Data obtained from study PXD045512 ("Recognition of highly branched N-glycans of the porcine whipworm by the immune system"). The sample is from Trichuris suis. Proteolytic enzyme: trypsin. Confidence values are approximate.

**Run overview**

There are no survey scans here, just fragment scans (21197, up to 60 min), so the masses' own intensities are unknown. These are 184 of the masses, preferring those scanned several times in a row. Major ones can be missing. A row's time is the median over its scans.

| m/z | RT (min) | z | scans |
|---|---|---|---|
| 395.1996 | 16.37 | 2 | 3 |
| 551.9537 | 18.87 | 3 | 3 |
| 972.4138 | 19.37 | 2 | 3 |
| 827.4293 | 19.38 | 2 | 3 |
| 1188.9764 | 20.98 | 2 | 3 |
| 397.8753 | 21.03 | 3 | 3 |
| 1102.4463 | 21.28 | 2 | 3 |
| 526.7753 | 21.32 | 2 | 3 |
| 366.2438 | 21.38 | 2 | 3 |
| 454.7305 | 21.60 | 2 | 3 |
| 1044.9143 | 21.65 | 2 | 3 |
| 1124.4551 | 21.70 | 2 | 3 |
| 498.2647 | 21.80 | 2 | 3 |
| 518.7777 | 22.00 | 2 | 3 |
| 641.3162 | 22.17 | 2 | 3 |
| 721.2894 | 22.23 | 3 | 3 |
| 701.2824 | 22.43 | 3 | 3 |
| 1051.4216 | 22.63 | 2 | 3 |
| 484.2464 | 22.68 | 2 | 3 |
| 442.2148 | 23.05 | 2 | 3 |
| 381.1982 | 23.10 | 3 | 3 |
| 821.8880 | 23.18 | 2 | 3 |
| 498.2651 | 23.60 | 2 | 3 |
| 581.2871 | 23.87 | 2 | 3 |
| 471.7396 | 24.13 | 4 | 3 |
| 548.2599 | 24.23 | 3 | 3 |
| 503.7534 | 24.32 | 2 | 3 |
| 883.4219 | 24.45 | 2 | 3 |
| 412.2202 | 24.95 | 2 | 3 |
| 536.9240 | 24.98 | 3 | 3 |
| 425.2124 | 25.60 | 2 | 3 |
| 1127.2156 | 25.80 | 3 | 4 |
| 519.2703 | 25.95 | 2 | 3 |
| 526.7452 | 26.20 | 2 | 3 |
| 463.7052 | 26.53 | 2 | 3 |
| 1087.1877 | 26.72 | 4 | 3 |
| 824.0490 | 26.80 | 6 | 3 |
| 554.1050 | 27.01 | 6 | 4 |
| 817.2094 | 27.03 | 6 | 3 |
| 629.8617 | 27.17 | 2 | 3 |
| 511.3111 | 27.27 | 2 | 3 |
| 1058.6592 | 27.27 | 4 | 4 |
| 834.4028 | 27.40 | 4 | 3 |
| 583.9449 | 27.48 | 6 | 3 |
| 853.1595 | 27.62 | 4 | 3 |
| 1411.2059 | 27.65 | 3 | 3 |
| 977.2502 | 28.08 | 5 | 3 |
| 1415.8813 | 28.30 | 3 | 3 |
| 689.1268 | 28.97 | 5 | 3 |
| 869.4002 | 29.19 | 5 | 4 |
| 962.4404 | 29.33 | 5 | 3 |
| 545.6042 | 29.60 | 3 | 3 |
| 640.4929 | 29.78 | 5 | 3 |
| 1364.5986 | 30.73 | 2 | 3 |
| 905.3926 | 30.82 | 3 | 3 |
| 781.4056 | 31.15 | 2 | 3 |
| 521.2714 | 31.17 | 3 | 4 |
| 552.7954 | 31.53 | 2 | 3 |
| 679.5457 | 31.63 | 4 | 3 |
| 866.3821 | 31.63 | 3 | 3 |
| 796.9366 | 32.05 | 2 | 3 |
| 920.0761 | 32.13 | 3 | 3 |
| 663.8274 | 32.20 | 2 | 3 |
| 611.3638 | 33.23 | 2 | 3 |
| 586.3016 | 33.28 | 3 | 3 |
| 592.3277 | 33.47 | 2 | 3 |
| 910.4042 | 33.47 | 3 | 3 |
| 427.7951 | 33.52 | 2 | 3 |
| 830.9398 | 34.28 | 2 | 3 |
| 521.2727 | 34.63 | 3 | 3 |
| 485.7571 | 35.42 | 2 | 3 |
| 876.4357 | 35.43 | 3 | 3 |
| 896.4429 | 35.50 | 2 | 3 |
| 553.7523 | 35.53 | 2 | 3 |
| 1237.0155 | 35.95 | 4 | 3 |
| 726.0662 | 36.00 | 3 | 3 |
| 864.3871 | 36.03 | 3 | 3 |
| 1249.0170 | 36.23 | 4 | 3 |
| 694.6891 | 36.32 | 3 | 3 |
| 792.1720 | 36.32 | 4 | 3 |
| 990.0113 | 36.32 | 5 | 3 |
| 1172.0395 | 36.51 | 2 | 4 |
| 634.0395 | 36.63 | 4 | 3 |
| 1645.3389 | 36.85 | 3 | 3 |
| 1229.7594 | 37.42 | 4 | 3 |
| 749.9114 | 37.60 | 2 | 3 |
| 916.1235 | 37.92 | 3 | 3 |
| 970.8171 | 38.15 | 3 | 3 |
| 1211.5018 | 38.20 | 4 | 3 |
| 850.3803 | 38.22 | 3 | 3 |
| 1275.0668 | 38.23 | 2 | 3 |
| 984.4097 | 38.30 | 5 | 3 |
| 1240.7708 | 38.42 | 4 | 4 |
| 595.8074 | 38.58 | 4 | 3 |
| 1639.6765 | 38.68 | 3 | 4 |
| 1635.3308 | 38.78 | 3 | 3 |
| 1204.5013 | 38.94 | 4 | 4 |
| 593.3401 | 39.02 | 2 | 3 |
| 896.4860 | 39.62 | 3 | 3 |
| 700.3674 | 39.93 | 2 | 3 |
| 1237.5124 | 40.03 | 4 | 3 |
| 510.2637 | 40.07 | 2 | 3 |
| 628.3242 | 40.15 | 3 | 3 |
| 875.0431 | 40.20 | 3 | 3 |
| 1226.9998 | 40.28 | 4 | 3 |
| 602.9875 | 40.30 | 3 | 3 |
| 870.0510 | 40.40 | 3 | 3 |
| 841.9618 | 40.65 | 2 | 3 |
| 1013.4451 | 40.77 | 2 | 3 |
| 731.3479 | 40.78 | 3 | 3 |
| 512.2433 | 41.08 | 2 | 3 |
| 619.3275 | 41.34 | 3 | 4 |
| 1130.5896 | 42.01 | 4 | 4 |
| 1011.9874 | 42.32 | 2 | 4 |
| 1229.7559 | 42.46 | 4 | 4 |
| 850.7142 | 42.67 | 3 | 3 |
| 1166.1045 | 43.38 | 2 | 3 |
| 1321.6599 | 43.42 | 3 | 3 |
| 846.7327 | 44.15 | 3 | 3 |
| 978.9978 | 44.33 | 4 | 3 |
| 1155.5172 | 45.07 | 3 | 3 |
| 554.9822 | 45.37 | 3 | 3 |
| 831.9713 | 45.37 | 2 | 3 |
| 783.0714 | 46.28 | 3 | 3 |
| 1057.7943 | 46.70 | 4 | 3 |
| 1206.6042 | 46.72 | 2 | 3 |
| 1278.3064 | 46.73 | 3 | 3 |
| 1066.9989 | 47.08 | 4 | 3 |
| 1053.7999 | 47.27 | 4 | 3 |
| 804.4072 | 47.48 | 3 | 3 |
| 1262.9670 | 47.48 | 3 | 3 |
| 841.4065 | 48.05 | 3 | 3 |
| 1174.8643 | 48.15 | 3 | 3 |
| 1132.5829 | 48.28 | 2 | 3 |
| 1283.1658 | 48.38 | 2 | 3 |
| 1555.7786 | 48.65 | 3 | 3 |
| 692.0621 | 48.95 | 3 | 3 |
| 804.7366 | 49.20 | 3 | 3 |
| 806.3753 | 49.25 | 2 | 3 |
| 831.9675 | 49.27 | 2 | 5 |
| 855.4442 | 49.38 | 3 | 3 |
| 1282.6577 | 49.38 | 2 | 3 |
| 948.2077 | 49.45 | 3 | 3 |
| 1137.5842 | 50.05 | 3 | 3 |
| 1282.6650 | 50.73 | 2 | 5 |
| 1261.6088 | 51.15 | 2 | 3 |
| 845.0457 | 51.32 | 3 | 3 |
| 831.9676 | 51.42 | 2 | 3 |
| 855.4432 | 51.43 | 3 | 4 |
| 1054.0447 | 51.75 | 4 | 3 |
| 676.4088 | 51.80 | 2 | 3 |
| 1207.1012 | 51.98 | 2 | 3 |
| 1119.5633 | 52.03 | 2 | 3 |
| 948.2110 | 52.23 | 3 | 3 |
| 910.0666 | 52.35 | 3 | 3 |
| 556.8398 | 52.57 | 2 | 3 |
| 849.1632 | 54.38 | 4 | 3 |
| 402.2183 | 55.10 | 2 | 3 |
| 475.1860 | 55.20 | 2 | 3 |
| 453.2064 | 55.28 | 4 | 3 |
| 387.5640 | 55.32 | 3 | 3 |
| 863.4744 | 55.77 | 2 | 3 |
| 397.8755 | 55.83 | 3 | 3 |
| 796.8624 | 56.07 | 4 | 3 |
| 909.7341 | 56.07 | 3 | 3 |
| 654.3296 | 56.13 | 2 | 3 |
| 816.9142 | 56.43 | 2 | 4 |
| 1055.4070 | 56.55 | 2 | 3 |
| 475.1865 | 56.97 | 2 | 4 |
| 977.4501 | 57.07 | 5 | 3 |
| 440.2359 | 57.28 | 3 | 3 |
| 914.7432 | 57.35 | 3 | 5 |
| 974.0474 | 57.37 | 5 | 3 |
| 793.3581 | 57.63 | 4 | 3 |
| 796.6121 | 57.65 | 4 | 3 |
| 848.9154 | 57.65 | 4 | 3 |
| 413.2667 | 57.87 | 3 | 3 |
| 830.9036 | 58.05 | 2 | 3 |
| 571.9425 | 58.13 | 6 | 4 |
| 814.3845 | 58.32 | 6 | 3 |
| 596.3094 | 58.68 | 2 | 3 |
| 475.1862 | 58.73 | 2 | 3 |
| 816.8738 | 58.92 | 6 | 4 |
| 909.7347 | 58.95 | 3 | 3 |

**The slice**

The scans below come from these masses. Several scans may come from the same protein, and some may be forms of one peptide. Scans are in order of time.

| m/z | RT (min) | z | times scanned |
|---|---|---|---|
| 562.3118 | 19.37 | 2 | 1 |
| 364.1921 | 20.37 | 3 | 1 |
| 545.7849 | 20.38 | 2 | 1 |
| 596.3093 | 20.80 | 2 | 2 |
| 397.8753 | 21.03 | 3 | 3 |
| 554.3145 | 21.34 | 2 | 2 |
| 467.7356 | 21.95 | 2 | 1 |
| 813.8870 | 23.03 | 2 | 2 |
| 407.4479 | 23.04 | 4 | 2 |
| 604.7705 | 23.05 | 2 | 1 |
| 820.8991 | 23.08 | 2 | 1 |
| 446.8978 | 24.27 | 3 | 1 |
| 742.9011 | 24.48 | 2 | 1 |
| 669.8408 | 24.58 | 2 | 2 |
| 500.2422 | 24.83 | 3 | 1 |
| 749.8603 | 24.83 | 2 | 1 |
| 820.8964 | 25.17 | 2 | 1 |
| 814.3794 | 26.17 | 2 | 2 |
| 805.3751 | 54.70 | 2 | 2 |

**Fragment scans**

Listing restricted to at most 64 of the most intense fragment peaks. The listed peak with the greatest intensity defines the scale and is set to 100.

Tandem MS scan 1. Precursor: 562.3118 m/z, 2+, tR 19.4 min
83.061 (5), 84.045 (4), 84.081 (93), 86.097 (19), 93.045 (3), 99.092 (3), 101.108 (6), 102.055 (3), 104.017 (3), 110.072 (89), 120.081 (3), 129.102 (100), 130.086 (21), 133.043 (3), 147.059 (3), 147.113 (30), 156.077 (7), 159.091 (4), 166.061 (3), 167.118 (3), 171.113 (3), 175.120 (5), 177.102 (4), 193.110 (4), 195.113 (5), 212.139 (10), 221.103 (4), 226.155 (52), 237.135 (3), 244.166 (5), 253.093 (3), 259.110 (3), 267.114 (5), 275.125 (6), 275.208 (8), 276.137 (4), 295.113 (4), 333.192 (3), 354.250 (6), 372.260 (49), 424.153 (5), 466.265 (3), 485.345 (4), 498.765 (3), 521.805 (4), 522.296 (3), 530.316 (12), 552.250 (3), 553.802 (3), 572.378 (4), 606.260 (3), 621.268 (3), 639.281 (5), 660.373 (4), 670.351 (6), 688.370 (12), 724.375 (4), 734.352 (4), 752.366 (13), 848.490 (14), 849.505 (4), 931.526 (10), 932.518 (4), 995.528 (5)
Peptide: KM(+15.99)FESIPKK (prob. 99%)
Ions assigned:
- 84.045: imm(E-H2O)
- 84.081: imm(K-NH3)
- 86.097: imm(L/I)
- 101.108: a1
- 102.055: imm(E)
- 120.081: imm(F)
- 129.102: y1-H2O
- 130.086: y1-NH3
- 147.113: y1
- 212.139: b2-CH4SO
- 259.110: b2-NH3
- 275.208: y2
- 276.137: b2
- 354.250: y3-H2O
- 372.260: y3
- 424.153: internal-M(+15.99)FE
- 485.345: y4
- 530.316: precursor-CH4SO++
- 552.250: b4
- 553.802: precursor-NH3++
- 572.378: y5
- 621.268: b5-H2O
- 639.281: b5
- 688.370: b6-CH4SO
- 724.375: a6
- 734.352: b6-H2O
- 752.366: b6
- 848.490: y7
- 931.526: y8-CH4SO
- 995.528: y8

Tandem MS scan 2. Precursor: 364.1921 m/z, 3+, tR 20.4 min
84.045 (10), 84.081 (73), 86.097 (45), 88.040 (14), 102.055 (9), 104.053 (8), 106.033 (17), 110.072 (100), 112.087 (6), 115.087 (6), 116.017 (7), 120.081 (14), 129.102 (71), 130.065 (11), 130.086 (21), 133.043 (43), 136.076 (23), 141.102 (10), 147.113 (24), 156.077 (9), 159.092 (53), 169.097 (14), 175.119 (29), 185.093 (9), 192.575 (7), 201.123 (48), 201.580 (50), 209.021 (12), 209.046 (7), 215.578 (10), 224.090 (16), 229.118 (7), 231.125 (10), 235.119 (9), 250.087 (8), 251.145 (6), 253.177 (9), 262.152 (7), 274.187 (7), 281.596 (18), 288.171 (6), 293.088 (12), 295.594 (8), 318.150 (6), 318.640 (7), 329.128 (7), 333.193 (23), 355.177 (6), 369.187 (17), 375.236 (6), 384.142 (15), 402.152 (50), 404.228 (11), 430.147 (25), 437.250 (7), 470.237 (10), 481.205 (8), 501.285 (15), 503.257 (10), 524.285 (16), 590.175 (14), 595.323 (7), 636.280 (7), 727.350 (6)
Peptide: RPDTPSYVR (prob. 90%)
Ions assigned:
- 88.040: imm(D)
- 112.087: imm(R-NH3)
- 136.076: imm(Y)
- 175.119: y1
- 274.187: y2
- 369.187: b3
- 437.250: y3
- 470.237: b4
- 524.285: y4

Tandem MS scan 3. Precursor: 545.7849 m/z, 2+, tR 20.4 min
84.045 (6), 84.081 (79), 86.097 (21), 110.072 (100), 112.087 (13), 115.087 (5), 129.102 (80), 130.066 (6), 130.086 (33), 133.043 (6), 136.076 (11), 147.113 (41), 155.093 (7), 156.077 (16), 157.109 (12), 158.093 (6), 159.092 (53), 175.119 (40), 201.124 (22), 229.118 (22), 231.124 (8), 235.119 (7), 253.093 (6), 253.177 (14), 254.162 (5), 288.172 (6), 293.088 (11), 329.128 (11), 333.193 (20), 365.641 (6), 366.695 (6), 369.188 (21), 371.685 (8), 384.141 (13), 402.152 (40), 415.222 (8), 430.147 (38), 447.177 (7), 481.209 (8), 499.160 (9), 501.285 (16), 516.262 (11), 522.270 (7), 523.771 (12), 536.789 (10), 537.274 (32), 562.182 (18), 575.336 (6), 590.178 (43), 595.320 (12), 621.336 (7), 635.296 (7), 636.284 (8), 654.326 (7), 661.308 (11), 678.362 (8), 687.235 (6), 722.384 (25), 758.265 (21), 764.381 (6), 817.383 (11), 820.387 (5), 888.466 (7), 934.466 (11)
Peptide: RPDTPSYVR (prob. 99%)
Ions assigned:
- 112.087: imm(R-NH3)
- 136.076: imm(Y)
- 157.109: y1-H2O
- 158.093: y1-NH3
- 175.119: y1
- 254.162: b2
- 369.188: b3
- 537.274: precursor-NH3++
- 621.336: y5
- 654.326: b6
- 722.384: y6
- 817.383: b7
- 820.387: y7-NH3
- 934.466: y8

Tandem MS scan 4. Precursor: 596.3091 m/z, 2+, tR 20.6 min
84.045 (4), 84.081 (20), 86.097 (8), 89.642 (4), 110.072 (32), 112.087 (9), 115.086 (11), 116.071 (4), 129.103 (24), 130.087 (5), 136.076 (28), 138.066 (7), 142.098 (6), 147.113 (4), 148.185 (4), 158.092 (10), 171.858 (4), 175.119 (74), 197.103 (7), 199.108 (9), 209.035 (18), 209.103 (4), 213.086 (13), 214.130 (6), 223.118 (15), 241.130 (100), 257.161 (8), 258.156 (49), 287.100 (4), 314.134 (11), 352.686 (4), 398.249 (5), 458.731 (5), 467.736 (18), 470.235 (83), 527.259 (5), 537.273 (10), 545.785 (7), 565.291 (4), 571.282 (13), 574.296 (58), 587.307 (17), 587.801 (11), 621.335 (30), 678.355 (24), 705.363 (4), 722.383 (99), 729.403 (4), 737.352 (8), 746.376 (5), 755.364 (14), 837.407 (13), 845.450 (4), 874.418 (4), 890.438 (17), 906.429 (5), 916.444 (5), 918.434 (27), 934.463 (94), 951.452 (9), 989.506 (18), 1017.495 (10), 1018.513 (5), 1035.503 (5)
Compared with scan 3, the neutral mass is about 101.05 Da heavier. Recurring here: scan 3's y1, y5, y6 and y8. Moved by the same mass: scan 3's b3 to 470.235 (b4 here), b6 to 755.364 (b7 here), b7 to 918.434 (b8 here).
Peptide: TRPDTPSYVR (prob. 99%)
Ions assigned:
- 112.087: imm(R-NH3)
- 136.076: imm(Y)
- 158.092: y1-NH3
- 175.119: y1
- 199.108: internal-TP
- 213.086: internal-PD
- 241.130: b2-NH3
- 257.161: y2-NH3
- 258.156: b2
- 314.134: internal-PDT
- 352.686: y6-H2O++
- 458.731: y8-H2O++
- 467.736: y8++
- 470.235: b4
- 537.273: y9-NH3++
- 545.785: y9++
- 571.282: b5
- 587.307: precursor-H2O++
- 587.801: precursor-NH3++
- 621.335: y5
- 705.363: y6-NH3
- 722.383: y6
- 737.352: b7-H2O
- 755.364: b7
- 837.407: y7
- 890.438: a8
- 916.444: y8-H2O
- 918.434: b8
- 934.463: y8
- 989.506: a9
- 1017.495: b9

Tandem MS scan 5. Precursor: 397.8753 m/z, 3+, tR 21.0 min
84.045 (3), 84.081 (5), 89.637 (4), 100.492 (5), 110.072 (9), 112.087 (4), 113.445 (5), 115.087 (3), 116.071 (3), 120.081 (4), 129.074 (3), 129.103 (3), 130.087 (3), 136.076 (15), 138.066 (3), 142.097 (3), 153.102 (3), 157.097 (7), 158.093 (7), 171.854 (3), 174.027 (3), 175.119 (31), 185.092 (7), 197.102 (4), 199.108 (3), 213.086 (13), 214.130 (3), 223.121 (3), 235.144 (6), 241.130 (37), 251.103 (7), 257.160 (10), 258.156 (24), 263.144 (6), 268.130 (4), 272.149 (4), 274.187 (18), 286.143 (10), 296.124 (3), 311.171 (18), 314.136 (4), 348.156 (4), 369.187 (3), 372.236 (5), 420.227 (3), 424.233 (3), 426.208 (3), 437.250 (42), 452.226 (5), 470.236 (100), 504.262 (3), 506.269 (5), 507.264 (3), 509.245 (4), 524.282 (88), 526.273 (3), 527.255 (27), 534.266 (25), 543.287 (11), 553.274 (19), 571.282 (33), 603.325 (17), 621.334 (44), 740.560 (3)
The same neutral mass as scan 4, at another charge and at about the same time. The peaks in common include scan 4's b2, b4, b5, y1 and y5.
Peptide: TRPDTPSYVR (prob. 99%)
Ions assigned:
- 112.087: imm(R-NH3)
- 136.076: imm(Y)
- 157.097: internal-PS-CO
- 158.093: y1-NH3
- 175.119: y1
- 185.092: internal-PS
- 199.108: internal-TP
- 213.086: internal-PD
- 241.130: b2-NH3
- 251.103: internal-SY
- 257.160: y2-NH3
- 258.156: b2
- 274.187: y2
- 286.143: b5++
- 296.124: internal-PDT-H2O
- 311.171: y5++
- 314.136: internal-PDT
- 348.156: internal-PSY
- 369.187: internal-RPD
- 420.227: y3-NH3
- 437.250: y3
- 452.226: b4-H2O
- 470.236: b4
- 506.269: y4-H2O
- 524.282: y4
- 543.287: a5
- 553.274: b5-H2O
- 571.282: b5
- 603.325: y5-H2O
- 621.334: y5

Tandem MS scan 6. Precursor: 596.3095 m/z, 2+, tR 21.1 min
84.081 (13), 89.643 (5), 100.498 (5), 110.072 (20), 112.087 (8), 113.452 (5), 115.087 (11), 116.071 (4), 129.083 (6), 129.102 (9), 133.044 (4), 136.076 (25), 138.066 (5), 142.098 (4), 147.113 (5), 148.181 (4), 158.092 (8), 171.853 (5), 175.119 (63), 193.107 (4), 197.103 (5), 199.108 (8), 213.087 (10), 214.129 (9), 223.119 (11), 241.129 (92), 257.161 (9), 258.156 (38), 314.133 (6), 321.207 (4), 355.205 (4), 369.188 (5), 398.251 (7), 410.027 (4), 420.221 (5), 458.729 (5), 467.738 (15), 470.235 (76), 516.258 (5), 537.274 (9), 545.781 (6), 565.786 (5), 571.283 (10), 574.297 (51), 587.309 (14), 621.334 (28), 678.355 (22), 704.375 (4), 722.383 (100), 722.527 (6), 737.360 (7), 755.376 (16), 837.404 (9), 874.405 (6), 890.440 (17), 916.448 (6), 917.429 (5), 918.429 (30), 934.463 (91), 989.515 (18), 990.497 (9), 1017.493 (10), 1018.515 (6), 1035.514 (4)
Same neutral mass as scan 5, in a different charge state and at about the same time. Recurring here: that scan's b2, b4, b5, y1 and y5.
Peptide: TRPDTPSYVR (prob. 99%)
Ions assigned:
- 112.087: imm(R-NH3)
- 136.076: imm(Y)
- 158.092: y1-NH3
- 175.119: y1
- 199.108: internal-TP
- 213.087: internal-PD
- 241.129: b2-NH3
- 257.161: y2-NH3
- 258.156: b2
- 314.133: internal-PDT
- 355.205: b3
- 369.188: b7-H2O++
- 420.221: y3-NH3
- 458.729: y8-H2O++
- 467.738: y8++
- 470.235: b4
- 537.274: y9-NH3++
- 545.781: y9++
- 571.283: b5
- 587.309: precursor-H2O++
- 621.334: y5
- 704.375: y6-H2O
- 722.383: y6
- 737.360: b7-H2O
- 755.376: b7
- 837.404: y7
- 890.440: a8
- 916.448: y8-H2O
- 917.429: y8-NH3
- 918.429: b8
- 934.463: y8
- 1017.493: b9

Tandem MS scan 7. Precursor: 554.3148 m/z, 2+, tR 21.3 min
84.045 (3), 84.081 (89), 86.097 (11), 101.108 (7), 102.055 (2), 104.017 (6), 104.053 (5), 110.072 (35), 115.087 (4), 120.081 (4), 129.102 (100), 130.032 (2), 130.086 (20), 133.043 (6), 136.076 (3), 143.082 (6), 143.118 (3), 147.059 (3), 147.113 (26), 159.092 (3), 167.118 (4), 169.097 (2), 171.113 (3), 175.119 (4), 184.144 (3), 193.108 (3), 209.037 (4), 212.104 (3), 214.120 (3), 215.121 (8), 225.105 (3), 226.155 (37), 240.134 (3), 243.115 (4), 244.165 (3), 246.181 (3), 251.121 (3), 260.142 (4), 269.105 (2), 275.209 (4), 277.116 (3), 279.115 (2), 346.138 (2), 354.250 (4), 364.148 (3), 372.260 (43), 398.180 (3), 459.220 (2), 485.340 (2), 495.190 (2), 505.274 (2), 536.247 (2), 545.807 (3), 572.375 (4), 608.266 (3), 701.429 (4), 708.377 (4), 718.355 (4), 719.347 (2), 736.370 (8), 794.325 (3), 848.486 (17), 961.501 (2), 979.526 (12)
Compared with scan 1, this peptide measures about 15.99 Da lighter. Shared peaks include that scan's y1, y2, y3, y4, y5 and y7. Shifted by that mass: that scan's b2 to 260.142, b4 to 536.247, b6 to 736.370, y8 to 979.526.
Peptide: KMFESIPKK (prob. 99%)
Ions assigned:
- 84.045: imm(E-H2O)
- 84.081: imm(K-NH3)
- 86.097: imm(L/I)
- 101.108: a1
- 102.055: imm(E)
- 104.053: imm(M)
- 120.081: imm(F)
- 129.102: y1-H2O
- 130.086: y1-NH3
- 147.113: y1
- 243.115: b2-NH3
- 260.142: b2
- 275.209: y2
- 346.138: internal-FES-H2O
- 354.250: y3-H2O
- 364.148: internal-FES
- 372.260: y3
- 485.340: y4
- 495.190: internal-MFES
- 536.247: b4
- 545.807: precursor-NH3++
- 572.375: y5
- 708.377: a6
- 718.355: b6-H2O
- 719.347: b6-NH3
- 736.370: b6
- 848.486: y7
- 979.526: y8

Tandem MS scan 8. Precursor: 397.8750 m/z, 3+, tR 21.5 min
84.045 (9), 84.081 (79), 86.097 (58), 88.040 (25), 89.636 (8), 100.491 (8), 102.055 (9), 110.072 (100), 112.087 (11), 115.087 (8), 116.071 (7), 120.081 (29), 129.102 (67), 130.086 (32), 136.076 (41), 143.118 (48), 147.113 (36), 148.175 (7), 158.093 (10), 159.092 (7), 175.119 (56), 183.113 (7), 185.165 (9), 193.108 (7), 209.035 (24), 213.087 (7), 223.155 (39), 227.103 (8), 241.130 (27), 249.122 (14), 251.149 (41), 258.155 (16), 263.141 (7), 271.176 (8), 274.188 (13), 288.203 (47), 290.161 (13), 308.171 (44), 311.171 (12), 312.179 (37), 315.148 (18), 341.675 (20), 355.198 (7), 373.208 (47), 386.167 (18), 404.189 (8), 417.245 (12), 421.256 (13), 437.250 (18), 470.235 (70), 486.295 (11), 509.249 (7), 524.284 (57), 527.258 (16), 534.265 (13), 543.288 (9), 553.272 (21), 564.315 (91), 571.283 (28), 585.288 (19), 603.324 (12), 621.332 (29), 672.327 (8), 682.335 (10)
The same neutral mass as scan 4, at another charge. The peaks in common include scan 4's b2, b4, b5, y1 and y5.
Peptide: TRPDTPSYVR (prob. 99%)
Ions assigned:
- 88.040: imm(D)
- 112.087: imm(R-NH3)
- 136.076: imm(Y)
- 158.093: y1-NH3
- 175.119: y1
- 241.130: b2-NH3
- 258.155: b2
- 274.188: y2
- 311.171: y5++
- 437.250: y3
- 470.235: b4
- 509.249: b9++
- 524.284: y4
- 543.288: a5
- 553.272: b5-H2O
- 571.283: b5
- 603.324: y5-H2O
- 621.332: y5

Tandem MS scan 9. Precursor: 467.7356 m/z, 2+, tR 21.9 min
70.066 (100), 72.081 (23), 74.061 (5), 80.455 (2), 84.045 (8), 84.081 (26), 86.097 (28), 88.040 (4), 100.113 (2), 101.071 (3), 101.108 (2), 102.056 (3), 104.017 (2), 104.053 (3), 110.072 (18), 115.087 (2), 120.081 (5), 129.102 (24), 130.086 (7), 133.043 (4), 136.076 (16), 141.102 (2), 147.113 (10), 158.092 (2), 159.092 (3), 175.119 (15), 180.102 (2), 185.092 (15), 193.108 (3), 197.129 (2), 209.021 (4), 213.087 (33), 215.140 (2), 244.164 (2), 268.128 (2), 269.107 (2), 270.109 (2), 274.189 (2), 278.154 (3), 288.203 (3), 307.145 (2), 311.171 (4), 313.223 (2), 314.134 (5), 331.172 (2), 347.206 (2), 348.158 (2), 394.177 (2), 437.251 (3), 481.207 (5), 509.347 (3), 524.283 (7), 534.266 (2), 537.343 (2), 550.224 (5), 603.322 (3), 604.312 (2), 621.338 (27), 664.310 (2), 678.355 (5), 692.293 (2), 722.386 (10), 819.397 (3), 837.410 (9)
Compared with scan 2, this peptide measures about 156.10 Da lighter. The peaks in common include scan 2's y1, y2, y3 and y4. Moved by the same mass: scan 2's b3 to 213.087 (b2 here), b4 to 314.134 (b3 here).
Peptide: PDTPSYVR (prob. 99%)
Ions assigned:
- 70.066: imm(P)
- 72.081: imm(V)
- 74.061: imm(T)
- 88.040: imm(D)
- 136.076: imm(Y)
- 158.092: y1-NH3
- 175.119: y1
- 185.092: a2
- 213.087: b2
- 274.189: y2
- 311.171: y5++
- 314.134: b3
- 348.158: internal-PSY
- 437.251: y3
- 524.283: y4
- 603.322: y5-H2O
- 604.312: y5-NH3
- 621.338: y5
- 722.386: y6
- 819.397: y7-H2O
- 837.410: y7

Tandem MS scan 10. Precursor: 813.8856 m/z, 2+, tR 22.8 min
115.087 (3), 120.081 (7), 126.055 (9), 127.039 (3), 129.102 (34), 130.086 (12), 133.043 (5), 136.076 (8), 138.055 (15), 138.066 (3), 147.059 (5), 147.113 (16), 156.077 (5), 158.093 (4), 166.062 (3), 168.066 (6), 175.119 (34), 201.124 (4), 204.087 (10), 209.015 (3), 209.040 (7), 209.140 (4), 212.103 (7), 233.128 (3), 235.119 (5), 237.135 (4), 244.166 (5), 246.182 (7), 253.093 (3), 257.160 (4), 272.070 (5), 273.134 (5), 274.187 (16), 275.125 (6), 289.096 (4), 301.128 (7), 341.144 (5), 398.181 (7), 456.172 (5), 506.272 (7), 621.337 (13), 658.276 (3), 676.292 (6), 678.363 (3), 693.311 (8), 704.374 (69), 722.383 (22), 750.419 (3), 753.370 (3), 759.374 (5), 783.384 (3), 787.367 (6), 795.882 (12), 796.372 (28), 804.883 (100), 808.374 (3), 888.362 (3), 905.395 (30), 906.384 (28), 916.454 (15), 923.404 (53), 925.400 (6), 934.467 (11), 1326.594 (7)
Compared with scan 6, the neutral mass is about 435.15 Da heavier. Shared peaks include scan 6's y1, y5, y6 and y8. Moved by the same mass: scan 6's b2 to 693.311 (b5 here), b4 to 905.395 (b7 here).
Peptide: QC(+57.02)FTRPDTPSYVR (prob. 99%)
Ions assigned:
- 120.081: imm(F)
- 133.043: imm(C(cam))
- 136.076: imm(Y)
- 158.093: y1-NH3
- 175.119: y1
- 257.160: y2-NH3
- 272.070: b2-NH3
- 274.187: y2
- 289.096: b2
- 506.272: y4-H2O
- 621.337: y5
- 676.292: b5-NH3
- 693.311: b5
- 704.374: y6-H2O
- 722.383: y6
- 804.883: precursor-H2O++
- 888.362: b7-NH3
- 905.395: b7
- 916.454: y8-H2O
- 934.467: y8

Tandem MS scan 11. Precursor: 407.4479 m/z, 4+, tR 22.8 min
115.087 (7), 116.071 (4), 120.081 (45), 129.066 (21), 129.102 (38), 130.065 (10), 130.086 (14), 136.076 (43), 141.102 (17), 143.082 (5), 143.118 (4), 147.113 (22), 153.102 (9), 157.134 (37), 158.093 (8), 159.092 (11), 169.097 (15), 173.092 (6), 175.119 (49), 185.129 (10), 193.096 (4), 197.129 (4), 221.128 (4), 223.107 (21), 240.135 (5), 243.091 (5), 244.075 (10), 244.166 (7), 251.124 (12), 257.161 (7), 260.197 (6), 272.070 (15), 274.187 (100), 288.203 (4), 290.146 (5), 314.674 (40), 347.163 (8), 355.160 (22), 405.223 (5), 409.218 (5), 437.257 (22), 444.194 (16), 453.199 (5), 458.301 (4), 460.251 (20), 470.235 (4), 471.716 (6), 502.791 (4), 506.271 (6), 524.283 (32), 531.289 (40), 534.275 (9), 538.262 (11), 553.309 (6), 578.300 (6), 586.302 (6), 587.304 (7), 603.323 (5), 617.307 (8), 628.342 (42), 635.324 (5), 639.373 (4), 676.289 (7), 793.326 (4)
Relative to scan 5, the neutral mass is about 435.16 Da heavier. Recurring here: scan 5's y1, y2, y3 and y4.
Peptide: QC(+57.02)FTRPDTPSYVR (prob. 99%)
Ions assigned:
- 120.081: imm(F)
- 136.076: imm(Y)
- 158.093: y1-NH3
- 175.119: y1
- 257.161: y2-NH3
- 272.070: b2-NH3
- 274.187: y2
- 347.163: b5++
- 405.223: internal-FTR
- 437.257: y3
- 444.194: b7-H2O++
- 453.199: b7++
- 470.235: internal-TRPD
- 506.271: y4-H2O
- 524.283: y4
- 587.304: y10-H2O++
- 603.323: y5-H2O
- 676.289: b5-NH3

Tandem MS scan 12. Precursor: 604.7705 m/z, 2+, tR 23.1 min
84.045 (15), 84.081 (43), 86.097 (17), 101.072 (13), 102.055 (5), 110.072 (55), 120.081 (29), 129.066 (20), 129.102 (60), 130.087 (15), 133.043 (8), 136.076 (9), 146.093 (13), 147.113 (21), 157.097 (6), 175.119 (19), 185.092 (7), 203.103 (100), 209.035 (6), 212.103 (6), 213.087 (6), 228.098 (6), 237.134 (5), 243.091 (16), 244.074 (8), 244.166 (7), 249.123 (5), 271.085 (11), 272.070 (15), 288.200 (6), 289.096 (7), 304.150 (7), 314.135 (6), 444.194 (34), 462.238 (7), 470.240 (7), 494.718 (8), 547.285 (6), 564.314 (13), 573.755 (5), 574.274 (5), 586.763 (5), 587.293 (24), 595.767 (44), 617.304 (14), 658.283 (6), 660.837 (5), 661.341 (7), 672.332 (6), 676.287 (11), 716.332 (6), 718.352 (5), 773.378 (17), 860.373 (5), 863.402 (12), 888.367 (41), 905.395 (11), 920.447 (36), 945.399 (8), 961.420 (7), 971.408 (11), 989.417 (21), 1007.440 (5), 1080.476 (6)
Relative to scan 10, this peptide measures about 418.23 Da lighter. Shared peaks include scan 10's b2 and b7. Moved by the same mass: scan 10's y5 to 203.103 (y2 here), y6 to 304.150 (y3 here).
Peptide: QC(+57.02)FTRPDTPS (prob. 99%)
Ions assigned:
- 84.045: imm(Q-NH3)
- 101.072: a1
- 120.081: imm(F)
- 133.043: imm(C(cam))
- 185.092: y2-H2O
- 203.103: y2
- 213.087: internal-PD
- 249.123: internal-FT
- 271.085: b2-H2O
- 272.070: b2-NH3
- 289.096: b2
- 304.150: y3
- 314.135: internal-PDT
- 444.194: b7-H2O++
- 494.718: b8-H2O++
- 595.767: precursor-H2O++
- 672.332: y6
- 676.287: b5-NH3
- 773.378: y7
- 888.367: b7-NH3
- 905.395: b7
- 920.447: y8
- 989.417: b8-NH3
- 1080.476: y9

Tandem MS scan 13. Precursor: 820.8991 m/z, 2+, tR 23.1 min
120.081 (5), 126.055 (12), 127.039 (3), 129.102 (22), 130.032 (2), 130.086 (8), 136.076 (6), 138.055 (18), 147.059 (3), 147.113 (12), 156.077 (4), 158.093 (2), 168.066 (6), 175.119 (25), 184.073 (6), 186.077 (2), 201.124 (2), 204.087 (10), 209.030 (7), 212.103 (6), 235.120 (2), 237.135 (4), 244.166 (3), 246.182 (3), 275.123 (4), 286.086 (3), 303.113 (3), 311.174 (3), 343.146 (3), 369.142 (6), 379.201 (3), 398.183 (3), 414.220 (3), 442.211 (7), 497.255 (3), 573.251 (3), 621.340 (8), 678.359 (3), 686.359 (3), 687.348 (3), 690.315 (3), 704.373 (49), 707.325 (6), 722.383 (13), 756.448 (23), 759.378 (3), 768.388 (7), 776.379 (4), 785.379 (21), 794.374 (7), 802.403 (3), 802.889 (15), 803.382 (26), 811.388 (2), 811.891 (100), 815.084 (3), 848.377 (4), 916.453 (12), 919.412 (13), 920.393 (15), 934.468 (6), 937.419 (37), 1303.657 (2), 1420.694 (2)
Peptide: QC(+71.04)FTRPDTPSYVR (prob. 40%)
Ions assigned:
- 120.081: imm(F)
- 136.076: imm(Y)
- 158.093: y1-NH3
- 175.119: y1
- 286.086: b2-NH3
- 303.113: b2
- 621.340: y5
- 704.373: y6-H2O
- 707.325: b5
- 722.383: y6
- 811.891: precursor-H2O++
- 916.453: y8-H2O
- 919.412: b7
- 934.468: y8

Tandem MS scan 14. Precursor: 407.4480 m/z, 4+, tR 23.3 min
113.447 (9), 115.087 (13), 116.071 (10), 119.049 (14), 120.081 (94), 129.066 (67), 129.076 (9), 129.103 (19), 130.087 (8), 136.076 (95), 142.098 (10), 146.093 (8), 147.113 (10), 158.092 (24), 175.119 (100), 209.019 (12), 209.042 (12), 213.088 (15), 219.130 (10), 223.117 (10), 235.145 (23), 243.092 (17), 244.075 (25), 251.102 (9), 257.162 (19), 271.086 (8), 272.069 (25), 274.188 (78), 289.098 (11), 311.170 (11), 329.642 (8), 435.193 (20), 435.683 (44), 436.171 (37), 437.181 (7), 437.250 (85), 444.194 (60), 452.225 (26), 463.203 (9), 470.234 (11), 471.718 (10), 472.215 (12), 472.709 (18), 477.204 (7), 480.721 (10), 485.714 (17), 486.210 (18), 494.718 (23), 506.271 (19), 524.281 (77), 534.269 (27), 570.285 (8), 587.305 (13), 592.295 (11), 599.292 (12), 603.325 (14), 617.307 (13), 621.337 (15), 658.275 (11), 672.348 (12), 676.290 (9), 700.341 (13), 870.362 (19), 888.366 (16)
The same precursor as scan 11. Recurring here: that scan's y1, y2, y3 and y4.
Peptide: QC(+57.02)FTRPDTPSYVR (prob. 99%)
Ions assigned:
- 120.081: imm(F)
- 136.076: imm(Y)
- 158.092: y1-NH3
- 175.119: y1
- 213.088: internal-PD
- 219.130: y3++
- 251.102: internal-SY
- 257.162: y2-NH3
- 271.086: b2-H2O
- 272.069: b2-NH3
- 274.188: y2
- 289.098: b2
- 311.170: y5++
- 436.171: b3
- 437.250: y3
- 444.194: b7-H2O++
- 470.234: internal-TRPD
- 494.718: b8-H2O++
- 506.271: y4-H2O
- 524.281: y4
- 587.305: y10-H2O++
- 603.325: y5-H2O
- 621.337: y5
- 676.290: b5-NH3
- 888.366: b7-NH3

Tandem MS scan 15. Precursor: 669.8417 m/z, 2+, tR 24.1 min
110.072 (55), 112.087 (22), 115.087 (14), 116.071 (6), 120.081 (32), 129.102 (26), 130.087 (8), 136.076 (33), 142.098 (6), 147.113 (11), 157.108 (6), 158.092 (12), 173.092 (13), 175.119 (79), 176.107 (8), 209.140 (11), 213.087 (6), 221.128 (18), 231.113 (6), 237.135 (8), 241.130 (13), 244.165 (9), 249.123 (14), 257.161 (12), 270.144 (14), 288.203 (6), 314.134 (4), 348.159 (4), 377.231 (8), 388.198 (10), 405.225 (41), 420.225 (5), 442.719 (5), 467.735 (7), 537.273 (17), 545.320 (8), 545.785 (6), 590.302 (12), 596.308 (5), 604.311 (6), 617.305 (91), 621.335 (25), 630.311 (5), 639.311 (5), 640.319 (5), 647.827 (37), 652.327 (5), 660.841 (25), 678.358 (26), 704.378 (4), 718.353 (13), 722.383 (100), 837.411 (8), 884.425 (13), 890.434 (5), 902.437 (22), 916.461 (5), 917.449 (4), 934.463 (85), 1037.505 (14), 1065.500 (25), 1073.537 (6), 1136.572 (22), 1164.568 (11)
Compared with scan 6, this peptide measures about 147.06 Da heavier. Shared peaks include that scan's y1, y5, y6, y7, y8, y8++ and y9++. Shifted by that mass: scan 6's b2 to 405.225 (b3 here), b4 to 617.305 (b5 here), b5 to 718.353 (b6 here), b7 to 902.437 (b8 here), b8 to 1065.500 (b9 here).
Peptide: FTRPDTPSYVR (prob. 99%)
Ions assigned:
- 112.087: imm(R-NH3)
- 120.081: imm(F)
- 136.076: imm(Y)
- 157.108: y1-H2O
- 158.092: y1-NH3
- 175.119: y1
- 213.087: internal-PD
- 221.128: a2
- 231.113: b2-H2O
- 249.123: b2
- 257.161: y2-NH3
- 314.134: internal-PDT
- 377.231: a3
- 388.198: b3-NH3
- 405.225: b3
- 420.225: y3-NH3
- 442.719: b8-H2O++
- 467.735: y8++
- 537.273: y9-NH3++
- 545.785: y9++
- 596.308: y10++
- 604.311: y5-NH3
- 617.305: b5
- 621.335: y5
- 660.841: precursor-H2O++
- 704.378: y6-H2O
- 718.353: b6
- 722.383: y6
- 837.411: y7
- 884.425: b8-H2O
- 902.437: b8
- 916.461: y8-H2O
- 934.463: y8
- 1037.505: a9
- 1065.500: b9
- 1073.537: y9-NH3
- 1136.572: a10
- 1164.568: b10

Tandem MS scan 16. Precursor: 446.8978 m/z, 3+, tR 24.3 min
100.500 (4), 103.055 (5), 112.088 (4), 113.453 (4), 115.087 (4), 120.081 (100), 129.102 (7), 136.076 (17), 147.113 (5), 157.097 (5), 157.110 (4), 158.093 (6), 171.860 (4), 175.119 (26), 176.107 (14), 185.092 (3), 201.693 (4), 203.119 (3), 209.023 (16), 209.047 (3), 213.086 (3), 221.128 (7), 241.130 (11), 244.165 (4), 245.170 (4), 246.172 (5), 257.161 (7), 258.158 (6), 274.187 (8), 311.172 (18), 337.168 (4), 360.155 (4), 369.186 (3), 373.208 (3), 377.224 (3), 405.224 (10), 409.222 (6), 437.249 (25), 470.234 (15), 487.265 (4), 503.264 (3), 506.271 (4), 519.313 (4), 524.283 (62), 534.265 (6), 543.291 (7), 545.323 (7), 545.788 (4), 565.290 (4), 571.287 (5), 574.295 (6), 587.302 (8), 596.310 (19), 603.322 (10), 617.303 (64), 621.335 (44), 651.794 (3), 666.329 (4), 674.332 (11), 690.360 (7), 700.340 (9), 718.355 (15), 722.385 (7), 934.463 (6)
The same neutral mass as scan 15, at another charge and at about the same time. Shared peaks include that scan's b5, b6, y1, y5, y6, y8, y9++ and y10++.
Peptide: FTRPDTPSYVR (prob. 99%)
Ions assigned:
- 112.088: imm(R-NH3)
- 120.081: imm(F)
- 136.076: imm(Y)
- 157.097: internal-PS-CO
- 157.110: y1-H2O
- 158.093: y1-NH3
- 175.119: y1
- 185.092: internal-PS
- 203.119: b3++
- 213.086: internal-PD
- 221.128: a2
- 257.161: y2-NH3
- 258.158: internal-TR
- 274.187: y2
- 311.172: y5++
- 369.186: internal-RPD
- 405.224: b3
- 437.249: y3
- 470.234: internal-TRPD
- 506.271: y4-H2O
- 524.283: y4
- 545.788: y9++
- 587.302: y10-H2O++
- 596.310: y10++
- 603.322: y5-H2O
- 617.303: b5
- 621.335: y5
- 690.360: a6
- 700.340: b6-H2O
- 718.355: b6
- 722.385: y6
- 934.463: y8

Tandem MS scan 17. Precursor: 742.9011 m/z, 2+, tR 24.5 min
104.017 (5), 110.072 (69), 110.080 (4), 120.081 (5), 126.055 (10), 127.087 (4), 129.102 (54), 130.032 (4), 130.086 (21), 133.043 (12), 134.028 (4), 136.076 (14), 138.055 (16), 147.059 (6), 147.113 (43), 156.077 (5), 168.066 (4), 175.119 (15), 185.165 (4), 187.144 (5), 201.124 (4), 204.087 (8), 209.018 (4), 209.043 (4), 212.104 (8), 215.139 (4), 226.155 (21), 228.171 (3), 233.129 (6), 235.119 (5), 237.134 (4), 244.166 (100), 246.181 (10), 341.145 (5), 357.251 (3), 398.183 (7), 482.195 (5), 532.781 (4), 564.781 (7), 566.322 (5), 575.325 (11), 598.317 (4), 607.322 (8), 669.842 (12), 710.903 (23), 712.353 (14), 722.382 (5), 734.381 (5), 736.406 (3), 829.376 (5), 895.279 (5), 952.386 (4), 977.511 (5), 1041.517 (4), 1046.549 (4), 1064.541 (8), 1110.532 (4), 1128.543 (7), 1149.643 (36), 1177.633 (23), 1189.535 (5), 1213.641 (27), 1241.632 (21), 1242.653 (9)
Peptide: LGYRKM(+15.99)FESIPK (prob. 70%)
Ions assigned:
- 120.081: imm(F)
- 129.102: y1-H2O
- 130.086: y1-NH3
- 136.076: imm(Y)
- 147.113: y1
- 226.155: y2-H2O
- 244.166: y2
- 357.251: y3
- 564.781: b9++
- 669.842: b11++
- 710.903: precursor-CH4SO++
- 734.381: precursor-NH3++
- 977.511: y8-H2O
- 1041.517: b8
- 1110.532: b9-H2O
- 1128.543: b9
- 1177.633: b10-CH4SO
- 1213.641: a10
- 1241.632: b10

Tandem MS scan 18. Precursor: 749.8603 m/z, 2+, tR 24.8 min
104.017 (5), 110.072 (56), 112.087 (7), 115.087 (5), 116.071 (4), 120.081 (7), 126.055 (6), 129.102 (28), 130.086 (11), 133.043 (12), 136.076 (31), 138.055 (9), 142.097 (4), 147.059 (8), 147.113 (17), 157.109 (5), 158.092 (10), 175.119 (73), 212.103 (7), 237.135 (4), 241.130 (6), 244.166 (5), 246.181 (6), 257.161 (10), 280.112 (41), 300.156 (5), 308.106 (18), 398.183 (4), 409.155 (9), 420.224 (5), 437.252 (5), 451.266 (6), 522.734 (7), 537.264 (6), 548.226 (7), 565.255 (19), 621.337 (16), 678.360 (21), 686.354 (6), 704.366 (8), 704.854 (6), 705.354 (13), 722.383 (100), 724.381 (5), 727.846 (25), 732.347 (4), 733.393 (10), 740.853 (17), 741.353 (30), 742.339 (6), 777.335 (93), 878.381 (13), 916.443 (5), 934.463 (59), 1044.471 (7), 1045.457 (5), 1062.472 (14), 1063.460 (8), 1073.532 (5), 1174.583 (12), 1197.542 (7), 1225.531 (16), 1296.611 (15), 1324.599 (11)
Compared with scan 10, this peptide measures about 128.05 Da lighter. Recurring here: that scan's y1, y5, y6 and y8. Moved by the same mass: scan 10's b5 to 565.255 (b4 here), b7 to 777.335 (b6 here).
Peptide: C(+57.02)FTRPDTPSYVR (prob. 99%)
Ions assigned:
- 112.087: imm(R-NH3)
- 120.081: imm(F)
- 133.043: a1
- 136.076: imm(Y)
- 157.109: y1-H2O
- 158.092: y1-NH3
- 175.119: y1
- 257.161: y2-NH3
- 280.112: a2
- 308.106: b2
- 409.155: b3
- 420.224: y3-NH3
- 437.252: y3
- 522.734: b9-H2O++
- 537.264: a4
- 548.226: b4-NH3
- 565.255: b4
- 621.337: y5
- 705.354: y6-NH3
- 722.383: y6
- 740.853: precursor-H2O++
- 741.353: precursor-NH3++
- 777.335: b6
- 878.381: b7
- 934.463: y8
- 1062.472: b9
- 1073.532: y9-NH3
- 1174.583: y10-NH3
- 1197.542: a10
- 1225.531: b10
- 1296.611: a11
- 1324.599: b11

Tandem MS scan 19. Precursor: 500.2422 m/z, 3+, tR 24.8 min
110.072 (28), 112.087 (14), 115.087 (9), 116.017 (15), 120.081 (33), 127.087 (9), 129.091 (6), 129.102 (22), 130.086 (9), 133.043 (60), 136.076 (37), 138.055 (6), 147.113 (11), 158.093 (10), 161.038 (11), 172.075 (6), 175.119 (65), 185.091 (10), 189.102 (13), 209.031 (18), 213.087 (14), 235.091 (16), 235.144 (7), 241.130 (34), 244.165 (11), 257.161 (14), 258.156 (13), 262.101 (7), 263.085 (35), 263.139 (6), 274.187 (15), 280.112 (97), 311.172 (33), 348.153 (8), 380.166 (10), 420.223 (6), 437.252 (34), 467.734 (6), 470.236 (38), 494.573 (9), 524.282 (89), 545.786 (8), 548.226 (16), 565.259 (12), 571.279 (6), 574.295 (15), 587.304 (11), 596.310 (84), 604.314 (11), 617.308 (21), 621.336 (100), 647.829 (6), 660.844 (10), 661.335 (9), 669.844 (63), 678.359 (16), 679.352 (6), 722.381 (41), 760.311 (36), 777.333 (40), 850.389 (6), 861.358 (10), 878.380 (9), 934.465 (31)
Same neutral mass as scan 18, in a different charge state and at about the same time. Shared peaks include scan 18's b4, b6, b7, y1, y3, y5, y6 and y8.
Peptide: C(+57.02)FTRPDTPSYVR (prob. 99%)
Ions assigned:
- 112.087: imm(R-NH3)
- 120.081: imm(F)
- 133.043: a1
- 136.076: imm(Y)
- 158.093: y1-NH3
- 175.119: y1
- 185.091: internal-PS
- 213.087: internal-PD
- 235.144: internal-YV-CO
- 257.161: y2-NH3
- 258.156: internal-TR
- 263.139: internal-YV
- 274.187: y2
- 280.112: a2
- 311.172: y5++
- 348.153: internal-PSY
- 380.166: b6-H2O++
- 420.223: y3-NH3
- 437.252: y3
- 467.734: y8++
- 470.236: internal-TRPD
- 494.573: precursor-NH3+++
- 524.282: y4
- 545.786: y9++
- 548.226: b4-NH3
- 565.259: b4
- 587.304: y10-H2O++
- 596.310: y10++
- 604.314: y5-NH3
- 621.336: y5
- 660.844: y11-H2O++
- 661.335: y11-NH3++
- 669.844: y11++
- 722.381: y6
- 760.311: b6-NH3
- 777.333: b6
- 850.389: a7
- 861.358: b7-NH3
- 878.380: b7
- 934.465: y8

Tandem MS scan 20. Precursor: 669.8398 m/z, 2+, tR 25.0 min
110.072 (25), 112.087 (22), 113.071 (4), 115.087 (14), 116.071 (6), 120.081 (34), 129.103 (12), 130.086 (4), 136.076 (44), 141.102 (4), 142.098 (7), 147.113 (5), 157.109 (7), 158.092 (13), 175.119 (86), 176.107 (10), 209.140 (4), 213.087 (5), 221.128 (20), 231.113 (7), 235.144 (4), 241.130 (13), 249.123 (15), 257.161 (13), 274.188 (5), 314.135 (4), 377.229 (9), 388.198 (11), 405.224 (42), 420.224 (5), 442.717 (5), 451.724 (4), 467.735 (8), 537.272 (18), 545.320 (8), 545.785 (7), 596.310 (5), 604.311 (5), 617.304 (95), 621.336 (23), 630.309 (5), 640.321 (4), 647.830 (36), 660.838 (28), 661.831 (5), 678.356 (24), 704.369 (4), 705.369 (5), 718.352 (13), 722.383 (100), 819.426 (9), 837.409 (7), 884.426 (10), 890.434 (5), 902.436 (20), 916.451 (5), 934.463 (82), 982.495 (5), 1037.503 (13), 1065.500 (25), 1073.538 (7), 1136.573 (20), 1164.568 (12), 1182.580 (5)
The same precursor as scan 15. The peaks in common include scan 15's y1, y5, y6, y7, y8, y8++, y9++ and y10++.
Peptide: FTRPDTPSYVR (prob. 99%)
Ions assigned:
- 112.087: imm(R-NH3)
- 120.081: imm(F)
- 136.076: imm(Y)
- 157.109: y1-H2O
- 158.092: y1-NH3
- 175.119: y1
- 213.087: internal-PD
- 221.128: a2
- 231.113: b2-H2O
- 249.123: b2
- 257.161: y2-NH3
- 274.188: y2
- 314.135: internal-PDT
- 377.229: a3
- 388.198: b3-NH3
- 405.224: b3
- 420.224: y3-NH3
- 442.717: b8-H2O++
- 451.724: b8++
- 467.735: y8++
- 537.272: y9-NH3++
- 545.785: y9++
- 596.310: y10++
- 604.311: y5-NH3
- 617.304: b5
- 621.336: y5
- 660.838: precursor-H2O++
- 704.369: y6-H2O
- 718.352: b6
- 722.383: y6
- 837.409: y7
- 884.426: b8-H2O
- 902.436: b8
- 916.451: y8-H2O
- 934.463: y8
- 1037.503: a9
- 1065.500: b9
- 1073.538: y9-NH3
- 1136.573: a10
- 1164.568: b10

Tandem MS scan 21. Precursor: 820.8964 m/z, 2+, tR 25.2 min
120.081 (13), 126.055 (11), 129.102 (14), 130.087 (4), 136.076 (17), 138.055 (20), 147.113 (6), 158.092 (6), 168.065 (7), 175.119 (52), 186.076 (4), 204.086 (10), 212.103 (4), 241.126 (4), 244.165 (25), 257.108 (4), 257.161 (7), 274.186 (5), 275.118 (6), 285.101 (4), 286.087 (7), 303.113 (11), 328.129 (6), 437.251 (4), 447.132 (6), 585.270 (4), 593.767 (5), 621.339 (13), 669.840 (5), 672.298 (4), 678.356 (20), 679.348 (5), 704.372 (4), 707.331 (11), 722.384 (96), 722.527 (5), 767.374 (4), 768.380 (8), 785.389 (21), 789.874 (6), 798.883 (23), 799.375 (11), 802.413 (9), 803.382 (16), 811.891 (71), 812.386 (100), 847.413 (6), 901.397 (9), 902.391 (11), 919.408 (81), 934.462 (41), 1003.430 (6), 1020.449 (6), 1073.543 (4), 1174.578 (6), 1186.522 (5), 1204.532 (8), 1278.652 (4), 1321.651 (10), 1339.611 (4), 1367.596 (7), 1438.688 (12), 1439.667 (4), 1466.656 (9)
Against scan 14, the neutral mass is about 14.02 Da heavier. The peaks in common include scan 14's y1, y2, y3 and y5. Shifted by that mass: that scan's b2 to 303.113.
Peptide: QC(+71.04)FTRPDTPSYVR (prob. 75%)
Ions assigned:
- 120.081: imm(F)
- 136.076: imm(Y)
- 158.092: y1-NH3
- 175.119: y1
- 257.161: y2-NH3
- 274.186: y2
- 275.118: a2
- 285.101: b2-H2O
- 286.087: b2-NH3
- 303.113: b2
- 437.251: y3
- 593.767: b10-H2O++
- 621.339: y5
- 669.840: y11++
- 704.372: y6-H2O
- 707.331: b5
- 722.384: y6
- 811.891: precursor-H2O++
- 812.386: precursor-NH3++
- 901.397: b7-H2O
- 902.391: b7-NH3
- 919.408: b7
- 934.462: y8
- 1003.430: b8-NH3
- 1020.449: b8
- 1073.543: y9-NH3
- 1174.578: y10-NH3
- 1186.522: b10-H2O
- 1204.532: b10
- 1321.651: y11-NH3
- 1339.611: a11
- 1367.596: b11
- 1466.656: b12

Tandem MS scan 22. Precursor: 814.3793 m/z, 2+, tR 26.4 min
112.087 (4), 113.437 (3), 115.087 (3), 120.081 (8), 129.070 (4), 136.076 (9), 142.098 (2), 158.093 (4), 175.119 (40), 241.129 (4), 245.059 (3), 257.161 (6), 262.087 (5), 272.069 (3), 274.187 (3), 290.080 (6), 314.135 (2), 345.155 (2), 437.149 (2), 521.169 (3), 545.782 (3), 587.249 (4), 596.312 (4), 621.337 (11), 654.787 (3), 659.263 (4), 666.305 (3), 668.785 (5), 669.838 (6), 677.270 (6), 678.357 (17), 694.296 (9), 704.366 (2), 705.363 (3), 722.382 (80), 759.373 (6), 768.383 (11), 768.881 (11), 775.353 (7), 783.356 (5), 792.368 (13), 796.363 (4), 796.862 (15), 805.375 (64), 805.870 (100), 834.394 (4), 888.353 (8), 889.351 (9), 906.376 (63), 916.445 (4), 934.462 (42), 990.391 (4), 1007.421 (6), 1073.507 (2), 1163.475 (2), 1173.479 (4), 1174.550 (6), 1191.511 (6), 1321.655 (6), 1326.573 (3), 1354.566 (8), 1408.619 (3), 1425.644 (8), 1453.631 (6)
Against scan 14, this peptide measures about 0.98 Da heavier. Shared peaks include that scan's y1, y2 and y5. Moved by the same mass: that scan's b2 to 290.080, b3 to 437.149.
Peptide: Q(+0.98)C(+57.02)FTRPDTPSYVR (prob. 99%)
Ions assigned:
- 112.087: imm(R-NH3)
- 120.081: imm(F)
- 136.076: imm(Y)
- 158.093: y1-NH3
- 175.119: y1
- 257.161: y2-NH3
- 262.087: a2
- 272.069: b2-H2O
- 274.187: y2
- 290.080: b2
- 314.135: internal-PDT
- 437.149: b3
- 521.169: b4-NH3
- 545.782: y9++
- 587.249: b10-H2O++
- 596.312: y10++
- 621.337: y5
- 666.305: a5
- 668.785: b11-H2O++
- 669.838: y11++
- 677.270: b5-NH3
- 694.296: b5
- 704.366: y6-H2O
- 705.363: y6-NH3
- 722.382: y6
- 805.375: precursor-H2O++
- 805.870: precursor-NH3++
- 889.351: b7-NH3
- 906.376: b7
- 916.445: y8-H2O
- 934.462: y8
- 990.391: b8-NH3
- 1007.421: b8
- 1191.511: b10
- 1321.655: y11-NH3
- 1326.573: a11
- 1354.566: b11
- 1425.644: a12
- 1453.631: b12

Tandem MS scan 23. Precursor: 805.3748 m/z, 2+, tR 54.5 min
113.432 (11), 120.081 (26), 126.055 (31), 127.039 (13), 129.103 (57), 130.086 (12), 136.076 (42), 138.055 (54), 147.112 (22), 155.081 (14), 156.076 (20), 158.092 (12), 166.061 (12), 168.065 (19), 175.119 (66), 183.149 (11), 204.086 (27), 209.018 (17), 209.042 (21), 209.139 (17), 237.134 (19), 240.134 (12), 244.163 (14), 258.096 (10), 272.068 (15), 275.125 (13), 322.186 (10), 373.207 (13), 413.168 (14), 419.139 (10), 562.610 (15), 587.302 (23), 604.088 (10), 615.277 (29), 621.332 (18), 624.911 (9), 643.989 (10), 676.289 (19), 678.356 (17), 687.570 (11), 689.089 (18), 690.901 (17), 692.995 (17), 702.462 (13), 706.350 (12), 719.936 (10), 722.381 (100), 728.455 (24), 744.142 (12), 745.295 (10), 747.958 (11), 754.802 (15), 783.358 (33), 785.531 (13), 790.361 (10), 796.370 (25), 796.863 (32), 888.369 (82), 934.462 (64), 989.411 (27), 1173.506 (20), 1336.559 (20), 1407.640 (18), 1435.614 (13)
Relative to scan 10, the neutral mass is about 17.02 Da lighter. Shared peaks include that scan's y1, y5, y6 and y8. Moved by the same mass: scan 10's b2 to 272.068, b5 to 676.289, b7 to 888.369.
Peptide: (-17.03)-QC(+57.02)FTRPDTPSYVR (prob. 99%)
Ions assigned:
- 120.081: imm(F)
- 136.076: imm(Y)
- 158.092: y1-NH3
- 175.119: y1
- 272.068: b2
- 419.139: b3
- 587.302: y10-H2O++
- 621.332: y5
- 676.289: b5
- 722.381: y6
- 796.370: precursor-H2O++
- 796.863: precursor-NH3++
- 888.369: b7
- 934.462: y8
- 989.411: b8
- 1173.506: b10
- 1336.559: b11
- 1407.640: a12
- 1435.614: b12

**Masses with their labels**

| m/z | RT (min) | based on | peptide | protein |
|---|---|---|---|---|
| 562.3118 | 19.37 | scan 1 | KM(+15.99)FESIPKK | Uncharacterized protein (A0A085N0C9) |
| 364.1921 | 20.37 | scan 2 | RPDTPSYVR | Uncharacterized protein (A0A085N0C9) |
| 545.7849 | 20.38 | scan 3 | RPDTPSYVR | Uncharacterized protein (A0A085N0C9) |
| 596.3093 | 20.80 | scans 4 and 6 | TRPDTPSYVR | Uncharacterized protein (A0A085N0C9) |
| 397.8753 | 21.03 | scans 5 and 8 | TRPDTPSYVR | Uncharacterized protein (A0A085N0C9) |
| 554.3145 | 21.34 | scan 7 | KMFESIPKK | Uncharacterized protein (A0A085N0C9) |
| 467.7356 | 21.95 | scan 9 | PDTPSYVR | Uncharacterized protein (A0A085N0C9) |
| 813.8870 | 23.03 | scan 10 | QC(+57.02)FTRPDTPSYVR | Uncharacterized protein (A0A085N0C9) |
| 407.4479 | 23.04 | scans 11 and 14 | QC(+57.02)FTRPDTPSYVR | Uncharacterized protein (A0A085N0C9) |
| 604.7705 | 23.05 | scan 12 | QC(+57.02)FTRPDTPS | Uncharacterized protein (A0A085N0C9) |
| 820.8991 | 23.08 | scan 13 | QC(+71.04)FTRPDTPSYVR (only a guess) | Uncharacterized protein (A0A085N0C9), if the peptide is right |
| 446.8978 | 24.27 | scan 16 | FTRPDTPSYVR | Uncharacterized protein (A0A085N0C9) |
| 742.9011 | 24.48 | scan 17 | LGYRKM(+15.99)FESIPK (uncertain) | Uncharacterized protein (A0A085N0C9), if the peptide is right |
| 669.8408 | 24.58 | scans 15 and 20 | FTRPDTPSYVR | Uncharacterized protein (A0A085N0C9) |
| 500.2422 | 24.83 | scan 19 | C(+57.02)FTRPDTPSYVR | Uncharacterized protein (A0A085N0C9) |
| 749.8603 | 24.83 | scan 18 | C(+57.02)FTRPDTPSYVR | Uncharacterized protein (A0A085N0C9) |
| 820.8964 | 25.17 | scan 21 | QC(+71.04)FTRPDTPSYVR (uncertain) | Uncharacterized protein (A0A085N0C9), if the peptide is right |
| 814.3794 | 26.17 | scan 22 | Q(+0.98)C(+57.02)FTRPDTPSYVR | Uncharacterized protein (A0A085N0C9) |
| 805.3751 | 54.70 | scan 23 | (-17.03)-QC(+57.02)FTRPDTPSYVR | Uncharacterized protein (A0A085N0C9) |

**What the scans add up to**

- Scans 1, 2, 3, 4, 5, 6, 7, 8, 9, 10, 11, 12, 14, 15, 16, 18, 19, 20, 22 and 23: 8 peptides of Uncharacterized protein (M514_10152, A0A085N0C9). These scans cover residues 135-147 and 152-160 of its 408 residues. Scans 13, 17 and 21 may belong here too.